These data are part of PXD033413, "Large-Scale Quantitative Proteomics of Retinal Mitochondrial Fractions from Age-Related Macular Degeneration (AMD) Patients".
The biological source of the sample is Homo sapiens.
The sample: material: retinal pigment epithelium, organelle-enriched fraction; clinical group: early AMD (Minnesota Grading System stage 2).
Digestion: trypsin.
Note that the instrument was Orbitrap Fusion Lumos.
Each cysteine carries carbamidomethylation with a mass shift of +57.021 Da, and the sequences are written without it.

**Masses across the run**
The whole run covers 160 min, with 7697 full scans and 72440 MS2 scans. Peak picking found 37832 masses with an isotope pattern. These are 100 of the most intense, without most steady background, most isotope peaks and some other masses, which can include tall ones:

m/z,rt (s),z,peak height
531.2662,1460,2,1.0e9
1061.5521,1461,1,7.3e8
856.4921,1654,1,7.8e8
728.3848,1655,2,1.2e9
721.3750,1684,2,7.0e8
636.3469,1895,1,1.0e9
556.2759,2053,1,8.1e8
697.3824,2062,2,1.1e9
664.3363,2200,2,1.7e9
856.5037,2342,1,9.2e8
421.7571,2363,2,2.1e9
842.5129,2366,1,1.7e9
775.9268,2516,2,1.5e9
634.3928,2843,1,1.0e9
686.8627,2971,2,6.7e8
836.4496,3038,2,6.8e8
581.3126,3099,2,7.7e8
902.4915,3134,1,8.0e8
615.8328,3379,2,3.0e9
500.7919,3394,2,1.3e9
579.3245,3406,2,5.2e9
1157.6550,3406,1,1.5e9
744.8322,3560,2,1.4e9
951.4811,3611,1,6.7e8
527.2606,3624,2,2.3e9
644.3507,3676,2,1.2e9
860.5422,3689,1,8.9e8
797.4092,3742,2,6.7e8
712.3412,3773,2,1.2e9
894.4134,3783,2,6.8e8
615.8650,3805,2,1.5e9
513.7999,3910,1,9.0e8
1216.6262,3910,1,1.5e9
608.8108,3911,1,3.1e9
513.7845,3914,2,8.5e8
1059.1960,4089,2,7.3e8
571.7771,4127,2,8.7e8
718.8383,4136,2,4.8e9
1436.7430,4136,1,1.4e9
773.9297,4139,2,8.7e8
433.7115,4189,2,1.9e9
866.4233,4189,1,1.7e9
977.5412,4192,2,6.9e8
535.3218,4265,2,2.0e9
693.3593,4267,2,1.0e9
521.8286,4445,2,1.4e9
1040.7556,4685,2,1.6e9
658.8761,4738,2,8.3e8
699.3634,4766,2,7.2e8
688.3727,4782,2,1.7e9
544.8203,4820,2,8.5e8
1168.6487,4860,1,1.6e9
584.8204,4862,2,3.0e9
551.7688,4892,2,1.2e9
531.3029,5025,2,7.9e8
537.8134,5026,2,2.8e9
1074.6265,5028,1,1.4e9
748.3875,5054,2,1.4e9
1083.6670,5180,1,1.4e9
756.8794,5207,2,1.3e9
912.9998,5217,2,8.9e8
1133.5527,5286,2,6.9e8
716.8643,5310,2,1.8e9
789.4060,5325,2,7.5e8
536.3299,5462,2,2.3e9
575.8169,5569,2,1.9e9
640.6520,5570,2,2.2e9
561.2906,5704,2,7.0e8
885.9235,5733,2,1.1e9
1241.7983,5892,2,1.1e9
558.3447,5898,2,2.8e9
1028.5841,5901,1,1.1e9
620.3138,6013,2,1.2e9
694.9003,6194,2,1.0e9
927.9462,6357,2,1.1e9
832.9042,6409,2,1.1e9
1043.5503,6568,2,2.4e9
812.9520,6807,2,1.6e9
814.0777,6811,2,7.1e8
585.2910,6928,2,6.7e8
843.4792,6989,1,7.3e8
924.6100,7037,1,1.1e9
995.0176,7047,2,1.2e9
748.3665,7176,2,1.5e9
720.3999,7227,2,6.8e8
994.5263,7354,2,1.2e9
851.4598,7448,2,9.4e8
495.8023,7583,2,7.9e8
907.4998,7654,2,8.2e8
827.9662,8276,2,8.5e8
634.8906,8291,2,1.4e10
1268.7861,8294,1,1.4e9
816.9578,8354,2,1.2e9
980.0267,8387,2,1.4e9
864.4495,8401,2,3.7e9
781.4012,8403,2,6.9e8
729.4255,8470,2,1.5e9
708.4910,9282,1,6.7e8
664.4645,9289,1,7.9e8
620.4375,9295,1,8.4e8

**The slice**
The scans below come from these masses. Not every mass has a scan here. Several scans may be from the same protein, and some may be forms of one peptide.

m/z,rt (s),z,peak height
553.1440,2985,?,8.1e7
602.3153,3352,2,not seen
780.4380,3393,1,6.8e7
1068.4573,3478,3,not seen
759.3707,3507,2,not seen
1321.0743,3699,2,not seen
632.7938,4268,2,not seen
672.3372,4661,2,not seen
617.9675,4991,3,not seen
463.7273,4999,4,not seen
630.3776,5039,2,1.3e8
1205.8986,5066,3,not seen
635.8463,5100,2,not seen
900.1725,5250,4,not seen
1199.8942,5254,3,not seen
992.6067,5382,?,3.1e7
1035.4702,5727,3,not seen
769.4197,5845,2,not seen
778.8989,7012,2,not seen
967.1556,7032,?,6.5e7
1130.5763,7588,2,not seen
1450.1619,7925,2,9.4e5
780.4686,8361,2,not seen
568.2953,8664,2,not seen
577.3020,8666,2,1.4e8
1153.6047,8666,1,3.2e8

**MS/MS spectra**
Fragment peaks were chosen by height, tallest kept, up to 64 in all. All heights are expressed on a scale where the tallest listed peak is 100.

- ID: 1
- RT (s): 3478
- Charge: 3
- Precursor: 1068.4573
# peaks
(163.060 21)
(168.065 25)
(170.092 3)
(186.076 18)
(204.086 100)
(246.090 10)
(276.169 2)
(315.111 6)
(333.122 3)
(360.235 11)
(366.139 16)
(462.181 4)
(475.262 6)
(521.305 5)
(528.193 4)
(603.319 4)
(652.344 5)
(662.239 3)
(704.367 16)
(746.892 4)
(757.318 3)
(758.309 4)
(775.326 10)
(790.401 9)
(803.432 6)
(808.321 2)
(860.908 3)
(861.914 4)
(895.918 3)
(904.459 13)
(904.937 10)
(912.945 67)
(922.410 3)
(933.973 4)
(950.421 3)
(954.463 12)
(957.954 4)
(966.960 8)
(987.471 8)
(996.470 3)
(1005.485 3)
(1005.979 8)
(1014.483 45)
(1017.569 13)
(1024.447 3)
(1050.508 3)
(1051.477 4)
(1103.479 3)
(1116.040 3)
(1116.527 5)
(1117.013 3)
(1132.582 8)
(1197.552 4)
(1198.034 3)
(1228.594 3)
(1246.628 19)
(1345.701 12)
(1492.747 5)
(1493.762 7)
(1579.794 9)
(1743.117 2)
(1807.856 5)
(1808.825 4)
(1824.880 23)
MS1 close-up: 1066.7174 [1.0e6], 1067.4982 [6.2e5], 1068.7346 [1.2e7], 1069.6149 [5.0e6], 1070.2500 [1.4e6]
Fragment annotation: 360.235 -> y3 +GRK, 475.262 -> y4 +D, 603.319 -> y5 +Q, 704.367 -> y6 +T, 803.432 -> y7 +V, 1017.569 -> y9 +LT, 1132.582 -> y10 +D, 1246.628 -> y11 +N, 1345.701 -> y12 +V, 1492.747 -> y13 +F, 746.892 -> y13^2+, 1579.794 -> y14 +S, 790.401 -> y14^2+, 246.090 -> b2 +NM, 333.122 -> b3 +S, 808.321 -> b7, 315.111 -> b3-18, 462.181 -> b4-18, 168.065 -> oxonium HexNAc-2H2O, 186.076 -> oxonium HexNAc-H2O, 204.086 -> oxonium HexNAc, 366.139 -> oxonium HexHexNAc, 528.193 -> oxonium Hex2HexNAc, 912.945 -> Y0^2+, 1014.483 -> Y1^2+, 1116.040 -> Y2^2+, 1824.880 -> Y0, 1493.762 -> y13 iso1
Putative peptide: N(+1378.48)MSFVNDLTVTQDGRK
P(correct): 90%

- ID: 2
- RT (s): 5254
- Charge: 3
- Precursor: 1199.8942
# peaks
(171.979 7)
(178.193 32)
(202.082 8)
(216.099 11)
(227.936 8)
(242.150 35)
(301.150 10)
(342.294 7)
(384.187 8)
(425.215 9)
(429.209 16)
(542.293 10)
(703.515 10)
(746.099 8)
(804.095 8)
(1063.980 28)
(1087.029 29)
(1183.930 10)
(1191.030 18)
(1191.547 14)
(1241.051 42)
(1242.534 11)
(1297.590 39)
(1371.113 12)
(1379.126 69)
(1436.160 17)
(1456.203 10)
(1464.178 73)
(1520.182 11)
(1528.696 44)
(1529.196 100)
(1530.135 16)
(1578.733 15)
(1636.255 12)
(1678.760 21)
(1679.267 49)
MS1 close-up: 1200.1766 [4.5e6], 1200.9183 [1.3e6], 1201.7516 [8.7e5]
Fragment annotation: 1063.980 -> y17^2+, 1241.051 -> y21^2+, 1297.590 -> y22^2+ +L, 1379.126 -> y23^2+ +Y, 1464.178 -> y25^2+ +GL, 1528.696 -> y26^2+ +E, 1678.760 -> y29^2+ +SNV, 242.150 -> b2 +IQ, 542.293 -> b5 +SNV, 1520.182 -> y26-17^2+, 425.215 -> b4-18, 202.082 -> int. SN, 216.099 -> int. QS, 301.150 -> int. SNV, 429.209 -> int. QSNV, 1529.196 -> y26^2+ iso1, 1679.267 -> y29^2+ iso1
Putative peptide: IQSNVEGLYLTD(-18.01)GVPFSCCNPHSPRPCLQNR
P(correct): 30%
Close rivals: IQSNVEGLYLT(-18.01)DGVPFSCCNPHSPRPCLQNR 10%
The doubt is over which residue is modified.

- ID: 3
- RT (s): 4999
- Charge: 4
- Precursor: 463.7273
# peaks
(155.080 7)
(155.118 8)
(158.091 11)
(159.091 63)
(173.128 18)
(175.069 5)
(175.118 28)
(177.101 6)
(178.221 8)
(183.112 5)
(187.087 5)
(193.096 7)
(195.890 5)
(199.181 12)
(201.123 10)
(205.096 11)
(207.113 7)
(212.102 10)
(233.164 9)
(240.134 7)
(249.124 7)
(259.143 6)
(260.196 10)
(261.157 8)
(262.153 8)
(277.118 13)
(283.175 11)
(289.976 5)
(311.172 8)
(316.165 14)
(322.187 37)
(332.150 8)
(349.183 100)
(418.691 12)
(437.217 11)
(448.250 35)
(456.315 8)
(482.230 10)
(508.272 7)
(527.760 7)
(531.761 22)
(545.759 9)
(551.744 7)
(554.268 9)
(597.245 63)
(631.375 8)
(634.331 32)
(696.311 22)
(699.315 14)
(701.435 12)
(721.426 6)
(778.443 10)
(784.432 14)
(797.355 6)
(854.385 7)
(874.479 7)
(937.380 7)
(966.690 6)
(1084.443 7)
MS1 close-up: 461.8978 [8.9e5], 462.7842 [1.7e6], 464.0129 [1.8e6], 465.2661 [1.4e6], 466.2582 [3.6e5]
Fragment annotation: 175.118 -> y1 +R, 262.153 -> y2 +S, 349.183 -> y3 +S, 448.250 -> y4 +V, 634.331 -> y5 +W, 545.759 -> b9^2+, 158.091 -> y1-17, 159.091 -> imm W
Putative peptide: HGYKDWFGVQWVSSR
P(correct): 90%

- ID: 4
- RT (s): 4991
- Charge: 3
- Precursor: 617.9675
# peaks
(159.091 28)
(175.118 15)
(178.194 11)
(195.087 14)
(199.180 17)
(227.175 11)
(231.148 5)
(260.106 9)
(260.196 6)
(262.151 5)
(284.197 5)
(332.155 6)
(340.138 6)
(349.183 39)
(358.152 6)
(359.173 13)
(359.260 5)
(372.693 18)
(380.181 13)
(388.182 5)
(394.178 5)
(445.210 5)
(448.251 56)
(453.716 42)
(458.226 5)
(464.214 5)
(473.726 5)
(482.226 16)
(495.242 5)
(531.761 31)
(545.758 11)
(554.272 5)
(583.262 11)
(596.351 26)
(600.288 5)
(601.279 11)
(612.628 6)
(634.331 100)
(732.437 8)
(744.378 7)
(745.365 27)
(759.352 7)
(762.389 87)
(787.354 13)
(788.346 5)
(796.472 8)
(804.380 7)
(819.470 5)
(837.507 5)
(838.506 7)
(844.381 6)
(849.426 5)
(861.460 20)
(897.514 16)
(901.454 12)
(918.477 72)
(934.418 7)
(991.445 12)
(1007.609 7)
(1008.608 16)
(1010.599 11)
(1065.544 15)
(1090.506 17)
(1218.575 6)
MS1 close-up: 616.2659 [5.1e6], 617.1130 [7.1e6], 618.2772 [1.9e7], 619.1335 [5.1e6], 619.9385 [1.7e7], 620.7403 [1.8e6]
The same neutral mass as scan 3, in a different charge state and at about the same time. Recurring here: that scan's b9^2+, y1, y2, y3, y4 and y5.
Fragment annotation: 175.118 -> y1 +R, 262.151 -> y2 +S, 349.183 -> y3 +S, 448.251 -> y4 +V, 634.331 -> y5 +W, 762.389 -> y6 +Q, 861.460 -> y7 +V, 918.477 -> y8 +G, 1065.544 -> y9 +F, 195.087 -> b2 +HG, 358.152 -> b3 +Y, 601.279 -> b5 +KD, 787.354 -> b6 +W, 394.178 -> b6^2+, 934.418 -> b7 +F, 991.445 -> b8 +G, 1090.506 -> b9 +V, 545.758 -> b9^2+, 1218.575 -> b10 +Q, 332.155 -> y3-17, 744.378 -> y6-18, 745.365 -> y6-17, 372.693 -> y6-18^2+, 901.454 -> y8-17, 340.138 -> b3-18, 583.262 -> b5-18, 759.352 -> a6, 464.214 -> int. GYKD, 159.091 -> imm W
Putative peptide: HGYKDWFGVQWVSSR
P(correct): 99%

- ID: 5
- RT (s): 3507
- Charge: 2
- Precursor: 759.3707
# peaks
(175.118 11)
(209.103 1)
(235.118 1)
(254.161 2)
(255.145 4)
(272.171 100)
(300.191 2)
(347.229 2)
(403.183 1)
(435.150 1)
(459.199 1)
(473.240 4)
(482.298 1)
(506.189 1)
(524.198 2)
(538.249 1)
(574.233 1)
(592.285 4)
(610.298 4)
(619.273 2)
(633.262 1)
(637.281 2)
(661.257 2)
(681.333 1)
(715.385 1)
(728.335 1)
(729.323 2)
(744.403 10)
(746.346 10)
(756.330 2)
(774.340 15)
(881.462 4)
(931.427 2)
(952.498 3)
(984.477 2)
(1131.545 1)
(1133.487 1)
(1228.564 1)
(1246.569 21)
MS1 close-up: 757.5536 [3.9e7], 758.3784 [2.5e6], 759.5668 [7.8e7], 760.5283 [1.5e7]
Fragment annotation: 175.118 -> y1 +R, 272.171 -> y2 +P, 744.403 -> y6, 881.462 -> y7 +H, 952.498 -> y8 +A, 403.183 -> b4, 637.281 -> b6 +YA, 774.340 -> b7 +H, 984.477 -> b9 +PL, 1131.545 -> b10 +F, 1246.569 -> b11 +D, 254.161 -> y2-18, 255.145 -> y2-17, 619.273 -> b6-18, 756.330 -> b7-18, 1228.564 -> b11-18, 746.346 -> a7, 209.103 -> int. AH, 235.118 -> int. HP, 459.199 -> int. SYAH, 473.240 -> int. PLFD
Putative peptide: LSDSYAHPLFDPR
P(correct): 99%

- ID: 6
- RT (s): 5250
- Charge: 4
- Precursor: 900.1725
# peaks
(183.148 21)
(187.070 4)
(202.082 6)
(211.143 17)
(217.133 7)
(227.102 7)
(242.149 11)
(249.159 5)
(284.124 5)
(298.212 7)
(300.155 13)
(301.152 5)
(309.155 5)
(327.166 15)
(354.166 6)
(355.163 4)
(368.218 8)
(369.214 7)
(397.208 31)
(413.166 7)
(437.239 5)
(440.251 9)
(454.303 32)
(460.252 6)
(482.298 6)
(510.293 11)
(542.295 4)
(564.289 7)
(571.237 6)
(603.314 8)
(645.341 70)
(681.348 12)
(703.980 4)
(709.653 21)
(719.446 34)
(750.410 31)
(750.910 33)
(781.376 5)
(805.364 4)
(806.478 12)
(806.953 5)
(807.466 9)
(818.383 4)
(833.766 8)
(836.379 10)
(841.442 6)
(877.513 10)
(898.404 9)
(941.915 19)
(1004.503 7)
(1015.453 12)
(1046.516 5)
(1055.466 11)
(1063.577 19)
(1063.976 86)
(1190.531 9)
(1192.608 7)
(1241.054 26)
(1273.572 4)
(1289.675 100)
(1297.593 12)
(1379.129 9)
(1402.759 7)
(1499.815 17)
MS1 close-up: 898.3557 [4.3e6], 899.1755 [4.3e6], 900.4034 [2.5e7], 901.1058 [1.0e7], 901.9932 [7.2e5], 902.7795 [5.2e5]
Fragment annotation: 564.289 -> y9^2+, 681.348 -> y11^2+ +PH, 818.383 -> y13^2+ +CN, 898.404 -> y14^2+ +C, 941.915 -> y15^2+ +S, 1015.453 -> y16^2+ +F, 1063.976 -> y17^2+ +P, 709.653 -> y17^3+, 1190.531 -> y20^2+ +D(-18.01)GV, 1241.054 -> y21^2+ +T, 1297.593 -> y22^2+ +L, 1379.129 -> y23^2+ +Y, 242.149 -> b2 +IQ, 542.295 -> b5 +SNV, 841.442 -> b8 +EGL, 1004.503 -> b9 +Y, 1055.466 -> y17-17^2+, 300.155 -> int. EGL, 301.152 -> int. SNV, 355.163 -> int. TD(-18.01)GV
Putative peptide: IQSNVEGLYLTD(-18.01)GVPFSCCNPHSPRPCLQNR
P(correct): 35%

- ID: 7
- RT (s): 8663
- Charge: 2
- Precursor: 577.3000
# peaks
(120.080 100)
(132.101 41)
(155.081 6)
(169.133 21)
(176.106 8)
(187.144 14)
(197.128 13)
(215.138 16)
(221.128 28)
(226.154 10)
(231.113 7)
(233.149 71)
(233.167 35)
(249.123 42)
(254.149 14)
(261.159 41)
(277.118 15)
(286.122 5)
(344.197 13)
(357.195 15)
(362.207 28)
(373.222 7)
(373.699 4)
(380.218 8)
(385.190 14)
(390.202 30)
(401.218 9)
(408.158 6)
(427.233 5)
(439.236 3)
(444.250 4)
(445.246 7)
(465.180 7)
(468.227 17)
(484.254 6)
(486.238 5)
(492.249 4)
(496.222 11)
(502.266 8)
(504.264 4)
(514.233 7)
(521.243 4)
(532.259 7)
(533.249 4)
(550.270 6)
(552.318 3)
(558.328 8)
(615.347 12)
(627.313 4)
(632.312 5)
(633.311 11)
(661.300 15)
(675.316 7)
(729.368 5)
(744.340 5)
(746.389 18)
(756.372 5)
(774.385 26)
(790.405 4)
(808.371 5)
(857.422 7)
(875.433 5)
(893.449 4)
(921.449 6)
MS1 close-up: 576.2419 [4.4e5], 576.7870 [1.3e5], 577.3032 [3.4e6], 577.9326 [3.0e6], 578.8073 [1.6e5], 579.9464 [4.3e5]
Fragment annotation: 132.101 -> y1 +L, 233.149 -> y2 +T, 380.218 -> y3 +F, 893.449 -> y8, 261.159 -> b2 +IF, 390.202 -> b3 +E, 521.243 -> b4 +M, 675.316 -> b6 +GP, 774.385 -> b7 +V, 921.449 -> b8 +F, 215.138 -> y2-18, 558.328 -> y5-18, 615.347 -> y6-18, 746.389 -> y7-18, 875.433 -> y8-18, 756.372 -> b7-18, 233.167 -> a2, 362.207 -> a3, 155.081 -> int. GP, 169.133 -> int. PV-28, 197.128 -> int. PV, 221.128 -> int. FT-28, 231.113 -> int. FT-18, 249.123 -> int. FT, 254.149 -> int. GPV, 277.118 -> int. FE, 286.122 -> int. MGP, 344.197 -> int. PVF, 385.190 -> int. MGPV, 401.218 -> int. GPVF, 408.158 -> int. FEM, 445.246 -> int. PVFT, 465.180 -> int. FEMG, 120.080 -> imm F
Putative peptide: IFEMGPVFTL
P(correct): 99%

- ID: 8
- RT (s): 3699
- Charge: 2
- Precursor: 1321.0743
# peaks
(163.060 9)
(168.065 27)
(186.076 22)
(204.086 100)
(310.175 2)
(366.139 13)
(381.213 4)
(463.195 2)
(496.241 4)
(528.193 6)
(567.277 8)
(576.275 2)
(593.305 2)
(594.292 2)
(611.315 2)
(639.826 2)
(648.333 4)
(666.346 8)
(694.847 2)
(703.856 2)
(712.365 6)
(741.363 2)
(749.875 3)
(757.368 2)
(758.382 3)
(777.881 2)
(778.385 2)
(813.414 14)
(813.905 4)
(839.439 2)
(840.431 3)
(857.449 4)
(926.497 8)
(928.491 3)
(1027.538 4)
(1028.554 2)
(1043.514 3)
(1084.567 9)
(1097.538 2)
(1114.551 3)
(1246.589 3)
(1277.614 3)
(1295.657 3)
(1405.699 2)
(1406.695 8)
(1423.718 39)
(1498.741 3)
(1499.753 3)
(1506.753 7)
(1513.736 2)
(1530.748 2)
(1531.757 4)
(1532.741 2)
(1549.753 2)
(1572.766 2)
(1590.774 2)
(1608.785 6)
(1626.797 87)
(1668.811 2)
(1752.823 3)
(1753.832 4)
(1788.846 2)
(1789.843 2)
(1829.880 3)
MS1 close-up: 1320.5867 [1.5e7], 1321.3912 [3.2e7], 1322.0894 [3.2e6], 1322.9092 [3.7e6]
Fragment annotation: 310.175 -> y2 +YK, 381.213 -> y3 +A, 496.241 -> y4 +D, 567.277 -> y5 +A, 666.346 -> y6 +V, 813.414 -> y7 +F, 926.497 -> y8 +L, 1027.538 -> y9 +T, 1084.567 -> y10 +G, 1295.657 -> y12 +PN, 648.333 -> y12^2+, 611.315 -> b7, 758.382 -> b8 +F, 857.449 -> b9 +V, 928.491 -> b10 +A, 1043.514 -> b11 +D, 1114.551 -> b12 +A, 1277.614 -> b13 +Y, 639.826 -> y12-17^2+, 593.305 -> b7-18, 594.292 -> b7-17, 741.363 -> b8-17, 839.439 -> b9-18, 840.431 -> b9-17, 168.065 -> oxonium HexNAc-2H2O, 186.076 -> oxonium HexNAc-H2O, 204.086 -> oxonium HexNAc, 366.139 -> oxonium HexHexNAc, 528.193 -> oxonium Hex2HexNAc, 712.365 -> Y0^2+, 813.905 -> Y1^2+, 1423.718 -> Y0, 1626.797 -> Y1, 1829.880 -> Y2
Putative peptide: AGPN(+1216.42)GTLFVADAYK at M+1
P(correct): 90%

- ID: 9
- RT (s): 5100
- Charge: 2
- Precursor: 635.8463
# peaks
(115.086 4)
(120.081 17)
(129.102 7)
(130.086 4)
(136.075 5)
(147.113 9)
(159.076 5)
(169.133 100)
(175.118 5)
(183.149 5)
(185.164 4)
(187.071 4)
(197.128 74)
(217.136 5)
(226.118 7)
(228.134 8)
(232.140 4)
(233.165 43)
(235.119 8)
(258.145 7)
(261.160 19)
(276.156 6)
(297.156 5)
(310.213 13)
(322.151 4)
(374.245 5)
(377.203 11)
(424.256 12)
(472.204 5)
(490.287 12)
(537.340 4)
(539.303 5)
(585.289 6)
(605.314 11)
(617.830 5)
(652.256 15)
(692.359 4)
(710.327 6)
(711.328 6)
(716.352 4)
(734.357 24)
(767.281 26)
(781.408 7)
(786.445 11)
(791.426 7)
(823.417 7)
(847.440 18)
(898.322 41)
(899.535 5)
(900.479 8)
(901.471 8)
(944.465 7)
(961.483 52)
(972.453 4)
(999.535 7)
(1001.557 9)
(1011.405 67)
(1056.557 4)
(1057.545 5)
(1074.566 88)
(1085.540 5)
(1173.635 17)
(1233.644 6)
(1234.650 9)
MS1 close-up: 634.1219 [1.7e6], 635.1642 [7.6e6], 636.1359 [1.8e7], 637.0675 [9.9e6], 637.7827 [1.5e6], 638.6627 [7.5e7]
Fragment annotation: 147.113 -> y1 +K, 276.156 -> y2 +E, 377.203 -> y3 +T, 490.287 -> y4 +L, 605.314 -> y5 +D, 734.357 -> y6 +E, 847.440 -> y7 +I, 961.483 -> y8 +N, 1074.566 -> y9 +I, 1173.635 -> y10 +V, 197.128 -> b2 +PV, 310.213 -> b3 +I, 424.256 -> b4 +N, 537.340 -> b5 +I, 781.408 -> b7 +ED, 129.102 -> y1-18, 130.086 -> y1-17, 258.145 -> y2-18, 716.352 -> y6-18, 944.465 -> y8-17, 1056.557 -> y9-18, 1057.545 -> y9-17, 169.133 -> a2, 228.134 -> int. IN, 472.204 -> int. NIED
Putative peptide: PVINIEDLTEK
P(correct): 99%
Further peaks fit a co-eluting peptide: FILMDCMEGR (2+, m/z 636.28): 175.118 -> y1, 232.140 -> y2, 261.160 -> b2, 374.245 -> b3, 652.256 -> y5, 767.281 -> y6, 898.322 -> y7, 1011.405 -> y8

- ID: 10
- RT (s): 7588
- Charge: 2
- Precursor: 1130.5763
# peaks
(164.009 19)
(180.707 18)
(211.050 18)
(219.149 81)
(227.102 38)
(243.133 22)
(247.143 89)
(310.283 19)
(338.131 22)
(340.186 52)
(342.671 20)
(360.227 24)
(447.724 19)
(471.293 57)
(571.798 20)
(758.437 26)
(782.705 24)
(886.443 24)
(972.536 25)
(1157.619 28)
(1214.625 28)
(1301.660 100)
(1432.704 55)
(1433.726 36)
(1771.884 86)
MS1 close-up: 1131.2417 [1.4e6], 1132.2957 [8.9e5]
Fragment annotation: 471.293 -> y5, 758.437 -> y8 +SSL, 972.536 -> y10 +DV, 1157.619 -> y12 +AN, 1214.625 -> y13 +G, 1301.660 -> y14 +S, 1432.704 -> y15 +M, 1771.884 -> y18 +PEL, 886.443 -> y18^2+, 247.143 -> b2 +FV, 360.227 -> b3 +L, 219.149 -> a2, 227.102 -> int. EP, 243.133 -> int. LE, 340.186 -> int. LEP
Putative peptide: FVLEPELMSGANDVSSLGPVAK
P(correct): 90%

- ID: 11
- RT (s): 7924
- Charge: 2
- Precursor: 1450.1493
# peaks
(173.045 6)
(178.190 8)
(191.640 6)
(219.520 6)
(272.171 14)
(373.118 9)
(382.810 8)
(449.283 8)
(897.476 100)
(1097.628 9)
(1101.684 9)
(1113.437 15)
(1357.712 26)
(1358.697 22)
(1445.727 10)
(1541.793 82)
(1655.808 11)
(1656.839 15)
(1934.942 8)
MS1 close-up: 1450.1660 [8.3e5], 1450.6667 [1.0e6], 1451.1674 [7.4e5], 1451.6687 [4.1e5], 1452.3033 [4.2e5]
Fragment annotation: 272.171 -> y2 +PR, 897.476 -> y8, 1357.712 -> y12, 1541.793 -> y14 +PS, 373.118 -> b3-18
Putative peptide: ECTMDLSEFMNPSPYTVPQEASLPR
P(correct): 90%

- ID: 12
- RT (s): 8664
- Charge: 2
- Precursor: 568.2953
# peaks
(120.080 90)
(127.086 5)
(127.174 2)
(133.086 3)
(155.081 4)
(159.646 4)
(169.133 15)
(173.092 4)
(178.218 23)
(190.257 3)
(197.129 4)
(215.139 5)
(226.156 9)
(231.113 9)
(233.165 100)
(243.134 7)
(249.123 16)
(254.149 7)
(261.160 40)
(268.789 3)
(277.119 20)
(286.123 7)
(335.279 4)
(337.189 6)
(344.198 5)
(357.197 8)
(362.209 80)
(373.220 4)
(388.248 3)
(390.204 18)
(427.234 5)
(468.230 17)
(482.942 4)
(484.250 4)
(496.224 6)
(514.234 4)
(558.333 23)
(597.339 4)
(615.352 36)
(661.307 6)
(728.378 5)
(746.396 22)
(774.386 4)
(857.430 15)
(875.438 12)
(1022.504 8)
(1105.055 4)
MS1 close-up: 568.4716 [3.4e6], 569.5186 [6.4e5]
Relative to scan 7, the neutral mass is about 18.01 Da lighter. The peaks in common include scan 7's b2, b3 and b7. Shifted by that mass: scan 7's y2 to 215.139, y3 to 362.209, y8 to 875.438.
Fragment annotation: 215.139 -> y2 +T(-18.01)L, 362.209 -> y3 +F, 558.333 -> y5 +PV, 615.352 -> y6 +G, 746.396 -> y7 +M, 875.438 -> y8 +E, 1022.504 -> y9 +F, 261.160 -> b2 +IF, 390.204 -> b3 +E, 774.386 -> b7, 197.129 -> y2-18, 344.198 -> y3-18, 597.339 -> y6-18, 728.378 -> y7-18, 857.430 -> y8-18, 233.165 -> a2, 127.086 -> int. GP-28, 155.081 -> int. GP, 231.113 -> int. FT(-18.01), 249.123 -> int. FE-28, 254.149 -> int. GPV, 277.119 -> int. FE, 286.123 -> int. MGP, 427.234 -> int. PVFT(-18.01), 120.080 -> imm F
Putative peptide: IFEMGPVFT(-18.01)L
P(correct): 90%

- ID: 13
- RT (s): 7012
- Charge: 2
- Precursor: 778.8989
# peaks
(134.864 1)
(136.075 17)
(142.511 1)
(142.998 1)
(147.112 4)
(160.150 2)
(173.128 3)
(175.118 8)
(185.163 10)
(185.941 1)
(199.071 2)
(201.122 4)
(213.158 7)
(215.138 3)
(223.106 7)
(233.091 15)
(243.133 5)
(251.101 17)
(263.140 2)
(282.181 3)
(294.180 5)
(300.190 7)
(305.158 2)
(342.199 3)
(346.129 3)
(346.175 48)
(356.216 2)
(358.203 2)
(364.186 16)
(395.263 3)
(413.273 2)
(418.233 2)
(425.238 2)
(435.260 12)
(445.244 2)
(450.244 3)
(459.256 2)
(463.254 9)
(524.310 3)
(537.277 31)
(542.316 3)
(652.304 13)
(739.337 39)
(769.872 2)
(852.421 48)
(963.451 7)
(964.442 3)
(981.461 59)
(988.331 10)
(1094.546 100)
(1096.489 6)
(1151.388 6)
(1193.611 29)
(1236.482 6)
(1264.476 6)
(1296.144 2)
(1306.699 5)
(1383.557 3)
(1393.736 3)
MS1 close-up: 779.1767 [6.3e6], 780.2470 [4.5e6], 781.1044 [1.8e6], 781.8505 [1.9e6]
Fragment annotation: 175.118 -> y1 +R, 450.244 -> y4 +GAF, 537.277 -> y5 +S, 652.304 -> y6 +D, 739.337 -> y7 +S, 852.421 -> y8 +L, 981.461 -> y9 +E, 1094.546 -> y10 +L, 1193.611 -> y11 +V, 1306.699 -> y12 +L, 1393.736 -> y13 +S, 251.101 -> b2 +YS, 364.186 -> b3 +L, 463.254 -> b4 +V, 305.158 -> y2-17, 963.451 -> y9-18, 964.442 -> y9-17, 233.091 -> b2-18, 346.175 -> b3-18, 445.244 -> b4-18, 223.106 -> a2, 435.260 -> a4, 173.128 -> int. SL-28, 185.163 -> int. LV-28, 201.122 -> int. SL, 213.158 -> int. LV, 215.138 -> int. LE-28, 243.133 -> int. LE, 282.181 -> int. SLV-18, 300.190 -> int. SLV, 342.199 -> int. VLE, 356.216 -> int. LEL, 413.273 -> int. SLVL, 136.075 -> imm Y
Putative peptide: YSLVLELSDSGAFR
P(correct): 99%

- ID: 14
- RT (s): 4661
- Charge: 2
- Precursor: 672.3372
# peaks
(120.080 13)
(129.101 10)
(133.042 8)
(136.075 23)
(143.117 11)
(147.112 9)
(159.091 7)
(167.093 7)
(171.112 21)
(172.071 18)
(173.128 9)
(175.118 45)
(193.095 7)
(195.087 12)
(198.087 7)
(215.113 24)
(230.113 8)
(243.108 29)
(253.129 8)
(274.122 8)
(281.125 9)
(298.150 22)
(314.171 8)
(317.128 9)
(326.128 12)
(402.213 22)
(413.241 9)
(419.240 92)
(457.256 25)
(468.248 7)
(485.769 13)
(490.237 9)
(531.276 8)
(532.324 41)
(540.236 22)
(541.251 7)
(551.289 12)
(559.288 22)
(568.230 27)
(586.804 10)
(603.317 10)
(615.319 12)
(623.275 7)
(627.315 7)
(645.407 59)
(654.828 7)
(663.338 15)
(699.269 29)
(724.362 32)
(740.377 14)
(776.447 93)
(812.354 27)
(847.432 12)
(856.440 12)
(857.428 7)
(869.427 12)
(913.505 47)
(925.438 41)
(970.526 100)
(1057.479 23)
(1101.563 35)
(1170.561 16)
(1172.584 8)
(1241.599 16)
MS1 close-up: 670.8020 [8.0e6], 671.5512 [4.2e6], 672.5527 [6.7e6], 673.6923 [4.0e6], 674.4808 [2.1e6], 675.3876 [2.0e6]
Fragment annotation: 175.118 -> y1 +R, 419.240 -> y3 +PF, 532.324 -> y4 +L, 645.407 -> y5 +L, 776.447 -> y6 +M, 913.505 -> y7 +H, 457.256 -> y7^2+, 970.526 -> y8 +G, 485.769 -> y8^2+, 1101.563 -> y9 +M, 551.289 -> y9^2+, 586.804 -> y10^2+ +A, 615.319 -> y11^2+ +G, 172.071 -> b3 +GGG, 243.108 -> b4 +A, 568.230 -> b7 +MGH, 699.269 -> b8 +M, 812.354 -> b9 +L, 925.438 -> b10 +L, 402.213 -> y3-17, 215.113 -> a4, 540.236 -> a7, 663.338 -> precursor-18^2+, 167.093 -> int. GH-28, 195.087 -> int. GH, 317.128 -> int. GGAM, 326.128 -> int. MGH, 120.080 -> imm F
Putative peptide: GGGAMGHMLLPFR
P(correct): 99%

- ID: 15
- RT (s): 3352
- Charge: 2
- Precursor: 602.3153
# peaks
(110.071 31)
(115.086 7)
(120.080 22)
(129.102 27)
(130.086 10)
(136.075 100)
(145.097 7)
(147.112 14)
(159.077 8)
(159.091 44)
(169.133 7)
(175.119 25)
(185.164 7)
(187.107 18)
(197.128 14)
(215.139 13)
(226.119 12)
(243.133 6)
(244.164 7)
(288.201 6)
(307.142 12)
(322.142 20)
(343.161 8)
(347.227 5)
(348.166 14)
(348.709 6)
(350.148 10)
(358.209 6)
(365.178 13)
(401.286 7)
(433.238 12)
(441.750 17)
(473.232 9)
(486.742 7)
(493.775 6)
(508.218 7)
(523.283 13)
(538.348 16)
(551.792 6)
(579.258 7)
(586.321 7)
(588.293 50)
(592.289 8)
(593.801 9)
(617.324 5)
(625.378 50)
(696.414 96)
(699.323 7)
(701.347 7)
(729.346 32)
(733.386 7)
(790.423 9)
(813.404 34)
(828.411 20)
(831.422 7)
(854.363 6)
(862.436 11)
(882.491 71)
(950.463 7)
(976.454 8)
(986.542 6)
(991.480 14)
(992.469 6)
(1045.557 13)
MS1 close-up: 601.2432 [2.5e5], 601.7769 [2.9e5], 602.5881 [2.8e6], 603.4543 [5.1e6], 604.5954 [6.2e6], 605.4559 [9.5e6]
Fragment annotation: 175.119 -> y1 +R, 288.201 -> y2 +L, 401.286 -> y3 +L, 538.348 -> y4 +H, 625.378 -> y5 +S, 696.414 -> y6 +A, 348.709 -> y6^2+, 882.491 -> y7 +W, 441.750 -> y7^2+, 1045.557 -> y8 +Y, 523.283 -> y8^2+, 551.792 -> y9^2+ +G, 159.077 -> b2 +TG, 322.142 -> b3 +Y, 508.218 -> b4 +W, 579.258 -> b5 +A, 433.238 -> y7-17^2+, 593.801 -> precursor-17^2+, 350.148 -> int. YW, 110.071 -> imm H, 136.075 -> imm Y, 159.091 -> imm W
Putative peptide: TGYWASHLLR
P(correct): 99%

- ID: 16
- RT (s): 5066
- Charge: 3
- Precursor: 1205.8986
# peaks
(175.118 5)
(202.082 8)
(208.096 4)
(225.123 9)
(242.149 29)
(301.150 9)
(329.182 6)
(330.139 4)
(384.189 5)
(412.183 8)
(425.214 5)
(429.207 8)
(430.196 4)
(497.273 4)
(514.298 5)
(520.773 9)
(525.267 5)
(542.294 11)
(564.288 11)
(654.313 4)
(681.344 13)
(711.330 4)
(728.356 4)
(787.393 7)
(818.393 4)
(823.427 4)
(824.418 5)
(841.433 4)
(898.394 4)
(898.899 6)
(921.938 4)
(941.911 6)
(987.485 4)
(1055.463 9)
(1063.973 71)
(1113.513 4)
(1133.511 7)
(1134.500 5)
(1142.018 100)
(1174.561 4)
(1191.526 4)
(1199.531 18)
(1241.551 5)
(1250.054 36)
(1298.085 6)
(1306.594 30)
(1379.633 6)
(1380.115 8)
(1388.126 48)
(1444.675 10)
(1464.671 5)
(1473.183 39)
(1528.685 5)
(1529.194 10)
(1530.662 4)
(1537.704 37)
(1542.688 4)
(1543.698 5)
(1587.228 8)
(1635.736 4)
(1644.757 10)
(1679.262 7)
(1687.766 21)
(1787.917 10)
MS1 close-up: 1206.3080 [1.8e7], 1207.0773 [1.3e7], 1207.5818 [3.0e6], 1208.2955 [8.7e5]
Fragment annotation: 175.118 -> y1 +R, 787.393 -> y6, 520.773 -> y8^2+ +PR, 564.288 -> y9^2+ +S, 681.344 -> y11^2+ +PH, 898.394 -> y14^2+ +CCN, 941.911 -> y15^2+ +S, 1063.973 -> y17^2+ +PF, 1113.513 -> y18^2+ +V, 1142.018 -> y19^2+ +G, 1199.531 -> y20^2+ +D, 1250.054 -> y21^2+ +T, 1306.594 -> y22^2+ +L, 1388.126 -> y23^2+ +Y, 1444.675 -> y24^2+ +L, 1473.183 -> y25^2+ +G, 1537.704 -> y26^2+ +E, 1587.228 -> y27^2+ +V, 1687.766 -> y29^2+ +SN, 242.149 -> b2 +IQ, 329.182 -> b3 +S, 542.294 -> b5 +NV, 728.356 -> b7 +EG, 841.433 -> b8 +L, 1543.698 -> b27^2+, 1055.463 -> y17-17^2+, 1133.511 -> y19-17^2+, 1241.551 -> y21-17^2+, 1298.085 -> y22-17^2+, 1464.671 -> y25-17^2+, 1528.685 -> y26-18^2+, 1529.194 -> y26-17^2+, 1679.262 -> y29-17^2+, 225.123 -> b2-17, 425.214 -> b4-18, 525.267 -> b5-17, 654.313 -> b6-17, 711.330 -> b7-17, 823.427 -> b8-18, 824.418 -> b8-17, 987.485 -> b9-17, 514.298 -> a5, 202.082 -> int. SN, 301.150 -> int. SNV, 330.139 -> int. QSN, 429.207 -> int. QSNV, 898.899 -> y14^2+ iso1
Putative peptide: IQSNVEGLYLTDGVPFSCCNPHSPRPCLQNR
P(correct): 99%

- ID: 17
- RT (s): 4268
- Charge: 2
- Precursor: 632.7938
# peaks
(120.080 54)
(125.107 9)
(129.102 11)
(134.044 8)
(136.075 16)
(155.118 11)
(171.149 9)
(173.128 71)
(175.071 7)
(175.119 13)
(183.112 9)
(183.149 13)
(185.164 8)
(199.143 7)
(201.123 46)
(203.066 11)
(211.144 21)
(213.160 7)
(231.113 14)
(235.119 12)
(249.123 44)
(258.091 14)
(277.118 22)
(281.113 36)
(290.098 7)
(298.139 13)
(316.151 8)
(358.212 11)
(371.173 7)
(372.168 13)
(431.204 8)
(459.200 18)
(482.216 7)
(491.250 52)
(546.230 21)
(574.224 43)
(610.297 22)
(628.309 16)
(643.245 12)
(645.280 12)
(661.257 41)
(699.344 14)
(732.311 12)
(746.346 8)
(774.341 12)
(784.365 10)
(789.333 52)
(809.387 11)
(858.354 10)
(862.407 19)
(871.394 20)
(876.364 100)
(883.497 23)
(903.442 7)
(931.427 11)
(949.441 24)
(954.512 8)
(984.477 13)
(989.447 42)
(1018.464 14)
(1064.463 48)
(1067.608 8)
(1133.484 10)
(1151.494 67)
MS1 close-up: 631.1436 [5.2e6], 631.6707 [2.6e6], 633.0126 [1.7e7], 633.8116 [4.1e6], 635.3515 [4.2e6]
Relative to scan 5, the neutral mass is about 253.15 Da lighter. Recurring here: that scan's b7 and b9. Moved by the same mass: scan 5's y6 to 491.250 (y4 here), y7 to 628.309 (y5 here), y8 to 699.344 (y6 here).
Fragment annotation: 134.044 -> y1 +D, 281.113 -> y2 +F, 491.250 -> y4 +PL, 628.309 -> y5 +H, 699.344 -> y6 +A, 862.407 -> y7 +Y, 949.441 -> y8 +S, 1064.463 -> y9 +D, 1151.494 -> y10 +S, 201.123 -> b2 +LS, 316.151 -> b3 +D, 774.341 -> b7, 871.394 -> b8 +P, 984.477 -> b9 +L, 610.297 -> y5-18, 931.427 -> y8-18, 1133.484 -> y10-18, 183.112 -> b2-18, 298.139 -> b3-18, 173.128 -> a2, 746.346 -> a7, 175.071 -> int. SD-28, 183.149 -> int. PL-28, 203.066 -> int. SD, 211.144 -> int. PL, 235.119 -> int. HP, 290.098 -> int. SDS, 358.212 -> int. PLF, 372.168 -> int. YAH, 459.200 -> int. SYAH, 120.080 -> imm F, 136.075 -> imm Y
Putative peptide: LSDSYAHPLFD
P(correct): 99%

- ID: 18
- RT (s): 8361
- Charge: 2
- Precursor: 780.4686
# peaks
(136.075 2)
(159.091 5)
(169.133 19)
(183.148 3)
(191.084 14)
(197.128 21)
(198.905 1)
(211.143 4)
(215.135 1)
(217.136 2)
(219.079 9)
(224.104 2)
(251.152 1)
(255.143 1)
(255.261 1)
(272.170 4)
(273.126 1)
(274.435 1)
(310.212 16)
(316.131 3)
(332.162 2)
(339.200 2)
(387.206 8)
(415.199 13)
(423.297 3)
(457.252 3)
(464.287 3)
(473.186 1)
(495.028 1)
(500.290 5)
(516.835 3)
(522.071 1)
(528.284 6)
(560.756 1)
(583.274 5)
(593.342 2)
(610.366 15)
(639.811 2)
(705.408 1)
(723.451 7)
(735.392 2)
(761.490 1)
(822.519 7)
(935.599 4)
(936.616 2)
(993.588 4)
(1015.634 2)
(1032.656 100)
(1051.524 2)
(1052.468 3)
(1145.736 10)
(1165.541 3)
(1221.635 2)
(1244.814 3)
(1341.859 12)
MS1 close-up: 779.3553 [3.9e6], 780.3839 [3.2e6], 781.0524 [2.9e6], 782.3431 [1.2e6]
Fragment annotation: 272.170 -> y2 +PR, 610.366 -> y5 +PLQ, 723.451 -> y6 +L, 822.519 -> y7 +V, 935.599 -> y8 +L, 1032.656 -> y9 +P, 516.835 -> y9^2+, 1145.736 -> y10 +L, 1244.814 -> y11 +V, 1341.859 -> y12 +P, 219.079 -> b2 +M(+15.99)A, 316.131 -> b3 +P, 415.199 -> b4 +V, 528.284 -> b5 +L, 255.143 -> y2-17, 593.342 -> y5-17, 1015.634 -> y9-17, 464.287 -> b5-64, 191.084 -> a2, 387.206 -> a4, 500.290 -> a5, 169.133 -> int. PV-28, 183.148 -> int. LP-28, 197.128 -> int. PV, 211.143 -> int. LP, 310.212 -> int. PVL, 339.200 -> int. PLQ, 423.297 -> int. VLPL
Putative peptide: M(+15.99)APVLPLVLPLQPR
P(correct): 99%

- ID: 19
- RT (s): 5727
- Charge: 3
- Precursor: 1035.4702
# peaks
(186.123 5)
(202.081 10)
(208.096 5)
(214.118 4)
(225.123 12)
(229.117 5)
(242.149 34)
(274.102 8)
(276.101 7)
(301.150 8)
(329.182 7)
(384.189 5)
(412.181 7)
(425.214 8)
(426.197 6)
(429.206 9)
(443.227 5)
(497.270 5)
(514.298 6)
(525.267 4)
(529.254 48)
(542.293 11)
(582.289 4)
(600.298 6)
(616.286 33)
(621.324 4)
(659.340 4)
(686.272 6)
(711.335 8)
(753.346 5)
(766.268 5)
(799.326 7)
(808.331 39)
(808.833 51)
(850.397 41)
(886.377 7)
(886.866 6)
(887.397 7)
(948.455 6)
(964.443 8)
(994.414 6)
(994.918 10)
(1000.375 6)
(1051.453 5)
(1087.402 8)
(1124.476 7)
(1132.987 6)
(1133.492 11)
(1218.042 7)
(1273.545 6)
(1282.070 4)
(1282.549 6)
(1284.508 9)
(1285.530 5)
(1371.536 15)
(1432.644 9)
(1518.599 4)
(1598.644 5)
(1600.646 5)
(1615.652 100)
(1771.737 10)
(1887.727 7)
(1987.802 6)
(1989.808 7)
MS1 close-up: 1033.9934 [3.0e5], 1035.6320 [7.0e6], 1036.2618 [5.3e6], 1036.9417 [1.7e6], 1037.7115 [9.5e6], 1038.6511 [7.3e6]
Relative to scan 16, the neutral mass is about 511.29 Da lighter. Recurring here: scan 16's b2, b3 and b5. Moved by the same mass, divided by the ion's charge: that scan's y6 to 276.101 (y2 here), y15^2+ to 686.272 (y11^2+ here), y17^2+ to 808.331 (y13^2+ here), y19^2+ to 886.377 (y15^2+ here), y21^2+ to 994.414 (y17^2+ here).
Fragment annotation: 276.101 -> y2 +PC, 529.254 -> y4 +PR, 616.286 -> y5 +S, 753.346 -> y6 +H, 850.397 -> y7 +P, 964.443 -> y8 +N, 1124.476 -> y9 +C, 1284.508 -> y10 +C, 1371.536 -> y11 +S, 686.272 -> y11^2+, 1518.599 -> y12 +F, 1615.652 -> y13 +P, 808.331 -> y13^2+, 1771.737 -> y15 +GV, 886.377 -> y15^2+, 1987.802 -> y17 +TD, 994.414 -> y17^2+, 1282.070 -> y22^2+, 242.149 -> b2 +IQ, 329.182 -> b3 +S, 443.227 -> b4 +N, 542.293 -> b5 +V, 1598.644 -> y13-17, 799.326 -> y13-18^2+, 1273.545 -> y22-17^2+, 225.123 -> b2-17, 425.214 -> b4-18, 426.197 -> b4-17, 525.267 -> b5-17, 711.335 -> b7-17, 514.298 -> a5, 186.123 -> int. NV-28, 202.081 -> int. SN, 214.118 -> int. NV, 229.117 -> int. VE, 274.102 -> int. TDG, 301.150 -> int. SNV, 429.206 -> int. QSNV, 766.268 -> int. PFSCCN, 808.833 -> y13^2+ iso1, 994.918 -> y17^2+ iso1
Putative peptide: IQSNVEGLYLTDGVPFSCCNPHSPRPC
P(correct): 99%

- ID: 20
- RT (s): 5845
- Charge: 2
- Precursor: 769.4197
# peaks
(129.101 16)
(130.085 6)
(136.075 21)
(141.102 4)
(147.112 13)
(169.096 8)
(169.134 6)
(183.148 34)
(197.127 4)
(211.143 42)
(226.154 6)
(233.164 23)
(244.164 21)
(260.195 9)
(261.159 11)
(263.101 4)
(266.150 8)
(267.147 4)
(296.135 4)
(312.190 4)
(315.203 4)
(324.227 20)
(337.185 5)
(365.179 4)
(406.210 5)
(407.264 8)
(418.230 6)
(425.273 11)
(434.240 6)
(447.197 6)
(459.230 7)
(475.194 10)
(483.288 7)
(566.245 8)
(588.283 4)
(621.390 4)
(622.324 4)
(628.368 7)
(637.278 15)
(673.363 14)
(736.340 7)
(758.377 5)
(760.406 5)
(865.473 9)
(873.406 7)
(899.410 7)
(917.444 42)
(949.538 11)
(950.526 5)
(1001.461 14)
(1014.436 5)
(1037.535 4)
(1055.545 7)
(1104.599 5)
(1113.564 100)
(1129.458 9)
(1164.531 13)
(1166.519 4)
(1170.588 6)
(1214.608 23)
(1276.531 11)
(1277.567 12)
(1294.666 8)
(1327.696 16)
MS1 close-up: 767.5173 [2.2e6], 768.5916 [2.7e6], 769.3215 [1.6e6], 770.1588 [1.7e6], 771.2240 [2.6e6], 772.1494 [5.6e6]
Fragment annotation: 917.444 -> y8, 459.230 -> y8^2+, 1113.564 -> y10 +PV, 1214.608 -> y11 +T, 1327.696 -> y12 +L, 211.143 -> b2 +PL, 324.227 -> b3 +L, 425.273 -> b4 +T, 621.390 -> b6 +PV, 407.264 -> b4-18, 183.148 -> a2, 141.102 -> int. PA-28, 169.096 -> int. PA, 169.134 -> int. PV-28, 197.127 -> int. PV, 312.190 -> int. LTP
Putative peptide: PLLTPVPASENPFR
P(correct): 75%

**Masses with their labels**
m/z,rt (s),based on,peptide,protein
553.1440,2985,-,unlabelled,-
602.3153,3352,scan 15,TGYWASHLLR,UGGT2
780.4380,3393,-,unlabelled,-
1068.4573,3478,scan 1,N(+1378.48)MSFVNDLTVTQDGRK,APMAP
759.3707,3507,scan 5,LSDSYAHPLFDPR,ROM1
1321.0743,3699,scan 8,AGPN(+1216.42)GTLFVADAYK at M+1,APMAP
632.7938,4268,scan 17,LSDSYAHPLFD,ROM1
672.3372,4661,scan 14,GGGAMGHMLLPFR,SDR39U1
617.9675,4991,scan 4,HGYKDWFGVQWVSSR,ROM1
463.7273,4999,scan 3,HGYKDWFGVQWVSSR,ROM1
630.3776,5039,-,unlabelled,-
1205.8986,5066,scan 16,IQSNVEGLYLTDGVPFSCCNPHSPRPCLQNR,ROM1
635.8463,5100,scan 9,PVINIEDLTEK,GNGT1
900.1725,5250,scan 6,IQSNVEGLYLTD(-18.01)GVPFSCCNPHSPRPCLQNR (only a guess),"ROM1, if the peptide is right"
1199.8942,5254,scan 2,IQSNVEGLYLTD(-18.01)GVPFSCCNPHSPRPCLQNR (only a guess),"ROM1, if the peptide is right"
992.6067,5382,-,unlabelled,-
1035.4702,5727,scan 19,IQSNVEGLYLTDGVPFSCCNPHSPRPC,ROM1
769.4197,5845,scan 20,PLLTPVPASENPFR (uncertain),"GNG2, if the peptide is right"
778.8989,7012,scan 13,YSLVLELSDSGAFR,APMAP
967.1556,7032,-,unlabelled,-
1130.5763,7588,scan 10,FVLEPELMSGANDVSSLGPVAK,UGGT2
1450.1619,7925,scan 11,ECTMDLSEFMNPSPYTVPQEASLPR,CLCN7
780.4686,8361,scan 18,M(+15.99)APVLPLVLPLQPR,ROM1
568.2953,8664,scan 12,IFEMGPVFT(-18.01)L,MT-CO2
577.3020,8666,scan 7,IFEMGPVFTL,MT-CO2
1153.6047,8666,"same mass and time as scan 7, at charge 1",IFEMGPVFTL,MT-CO2

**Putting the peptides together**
- Scans 1, 8 and 13: 3 peptides of Adipocyte plasma membrane-associated protein (APMAP, Q9HDC9). These scans cover residues 157-170, 196-211 and 361-374 of its 416 residues.
- Scans 3, 4, 5, 16, 17, 18 and 19: 6 peptides of Rod outer segment membrane protein 1 (ROM1, Q03395). These scans cover residues 1-14, 172-186 and 199-242 of its 351 residues. Scans 2 and 6 may belong here too.
- Scans 10 and 15: 2 peptides of UDP-glucose:glycoprotein glucosyltransferase 2 (UGGT2, Q9NYU1). These scans cover residues 1017-1038 and 1375-1384 of its 1516 residues.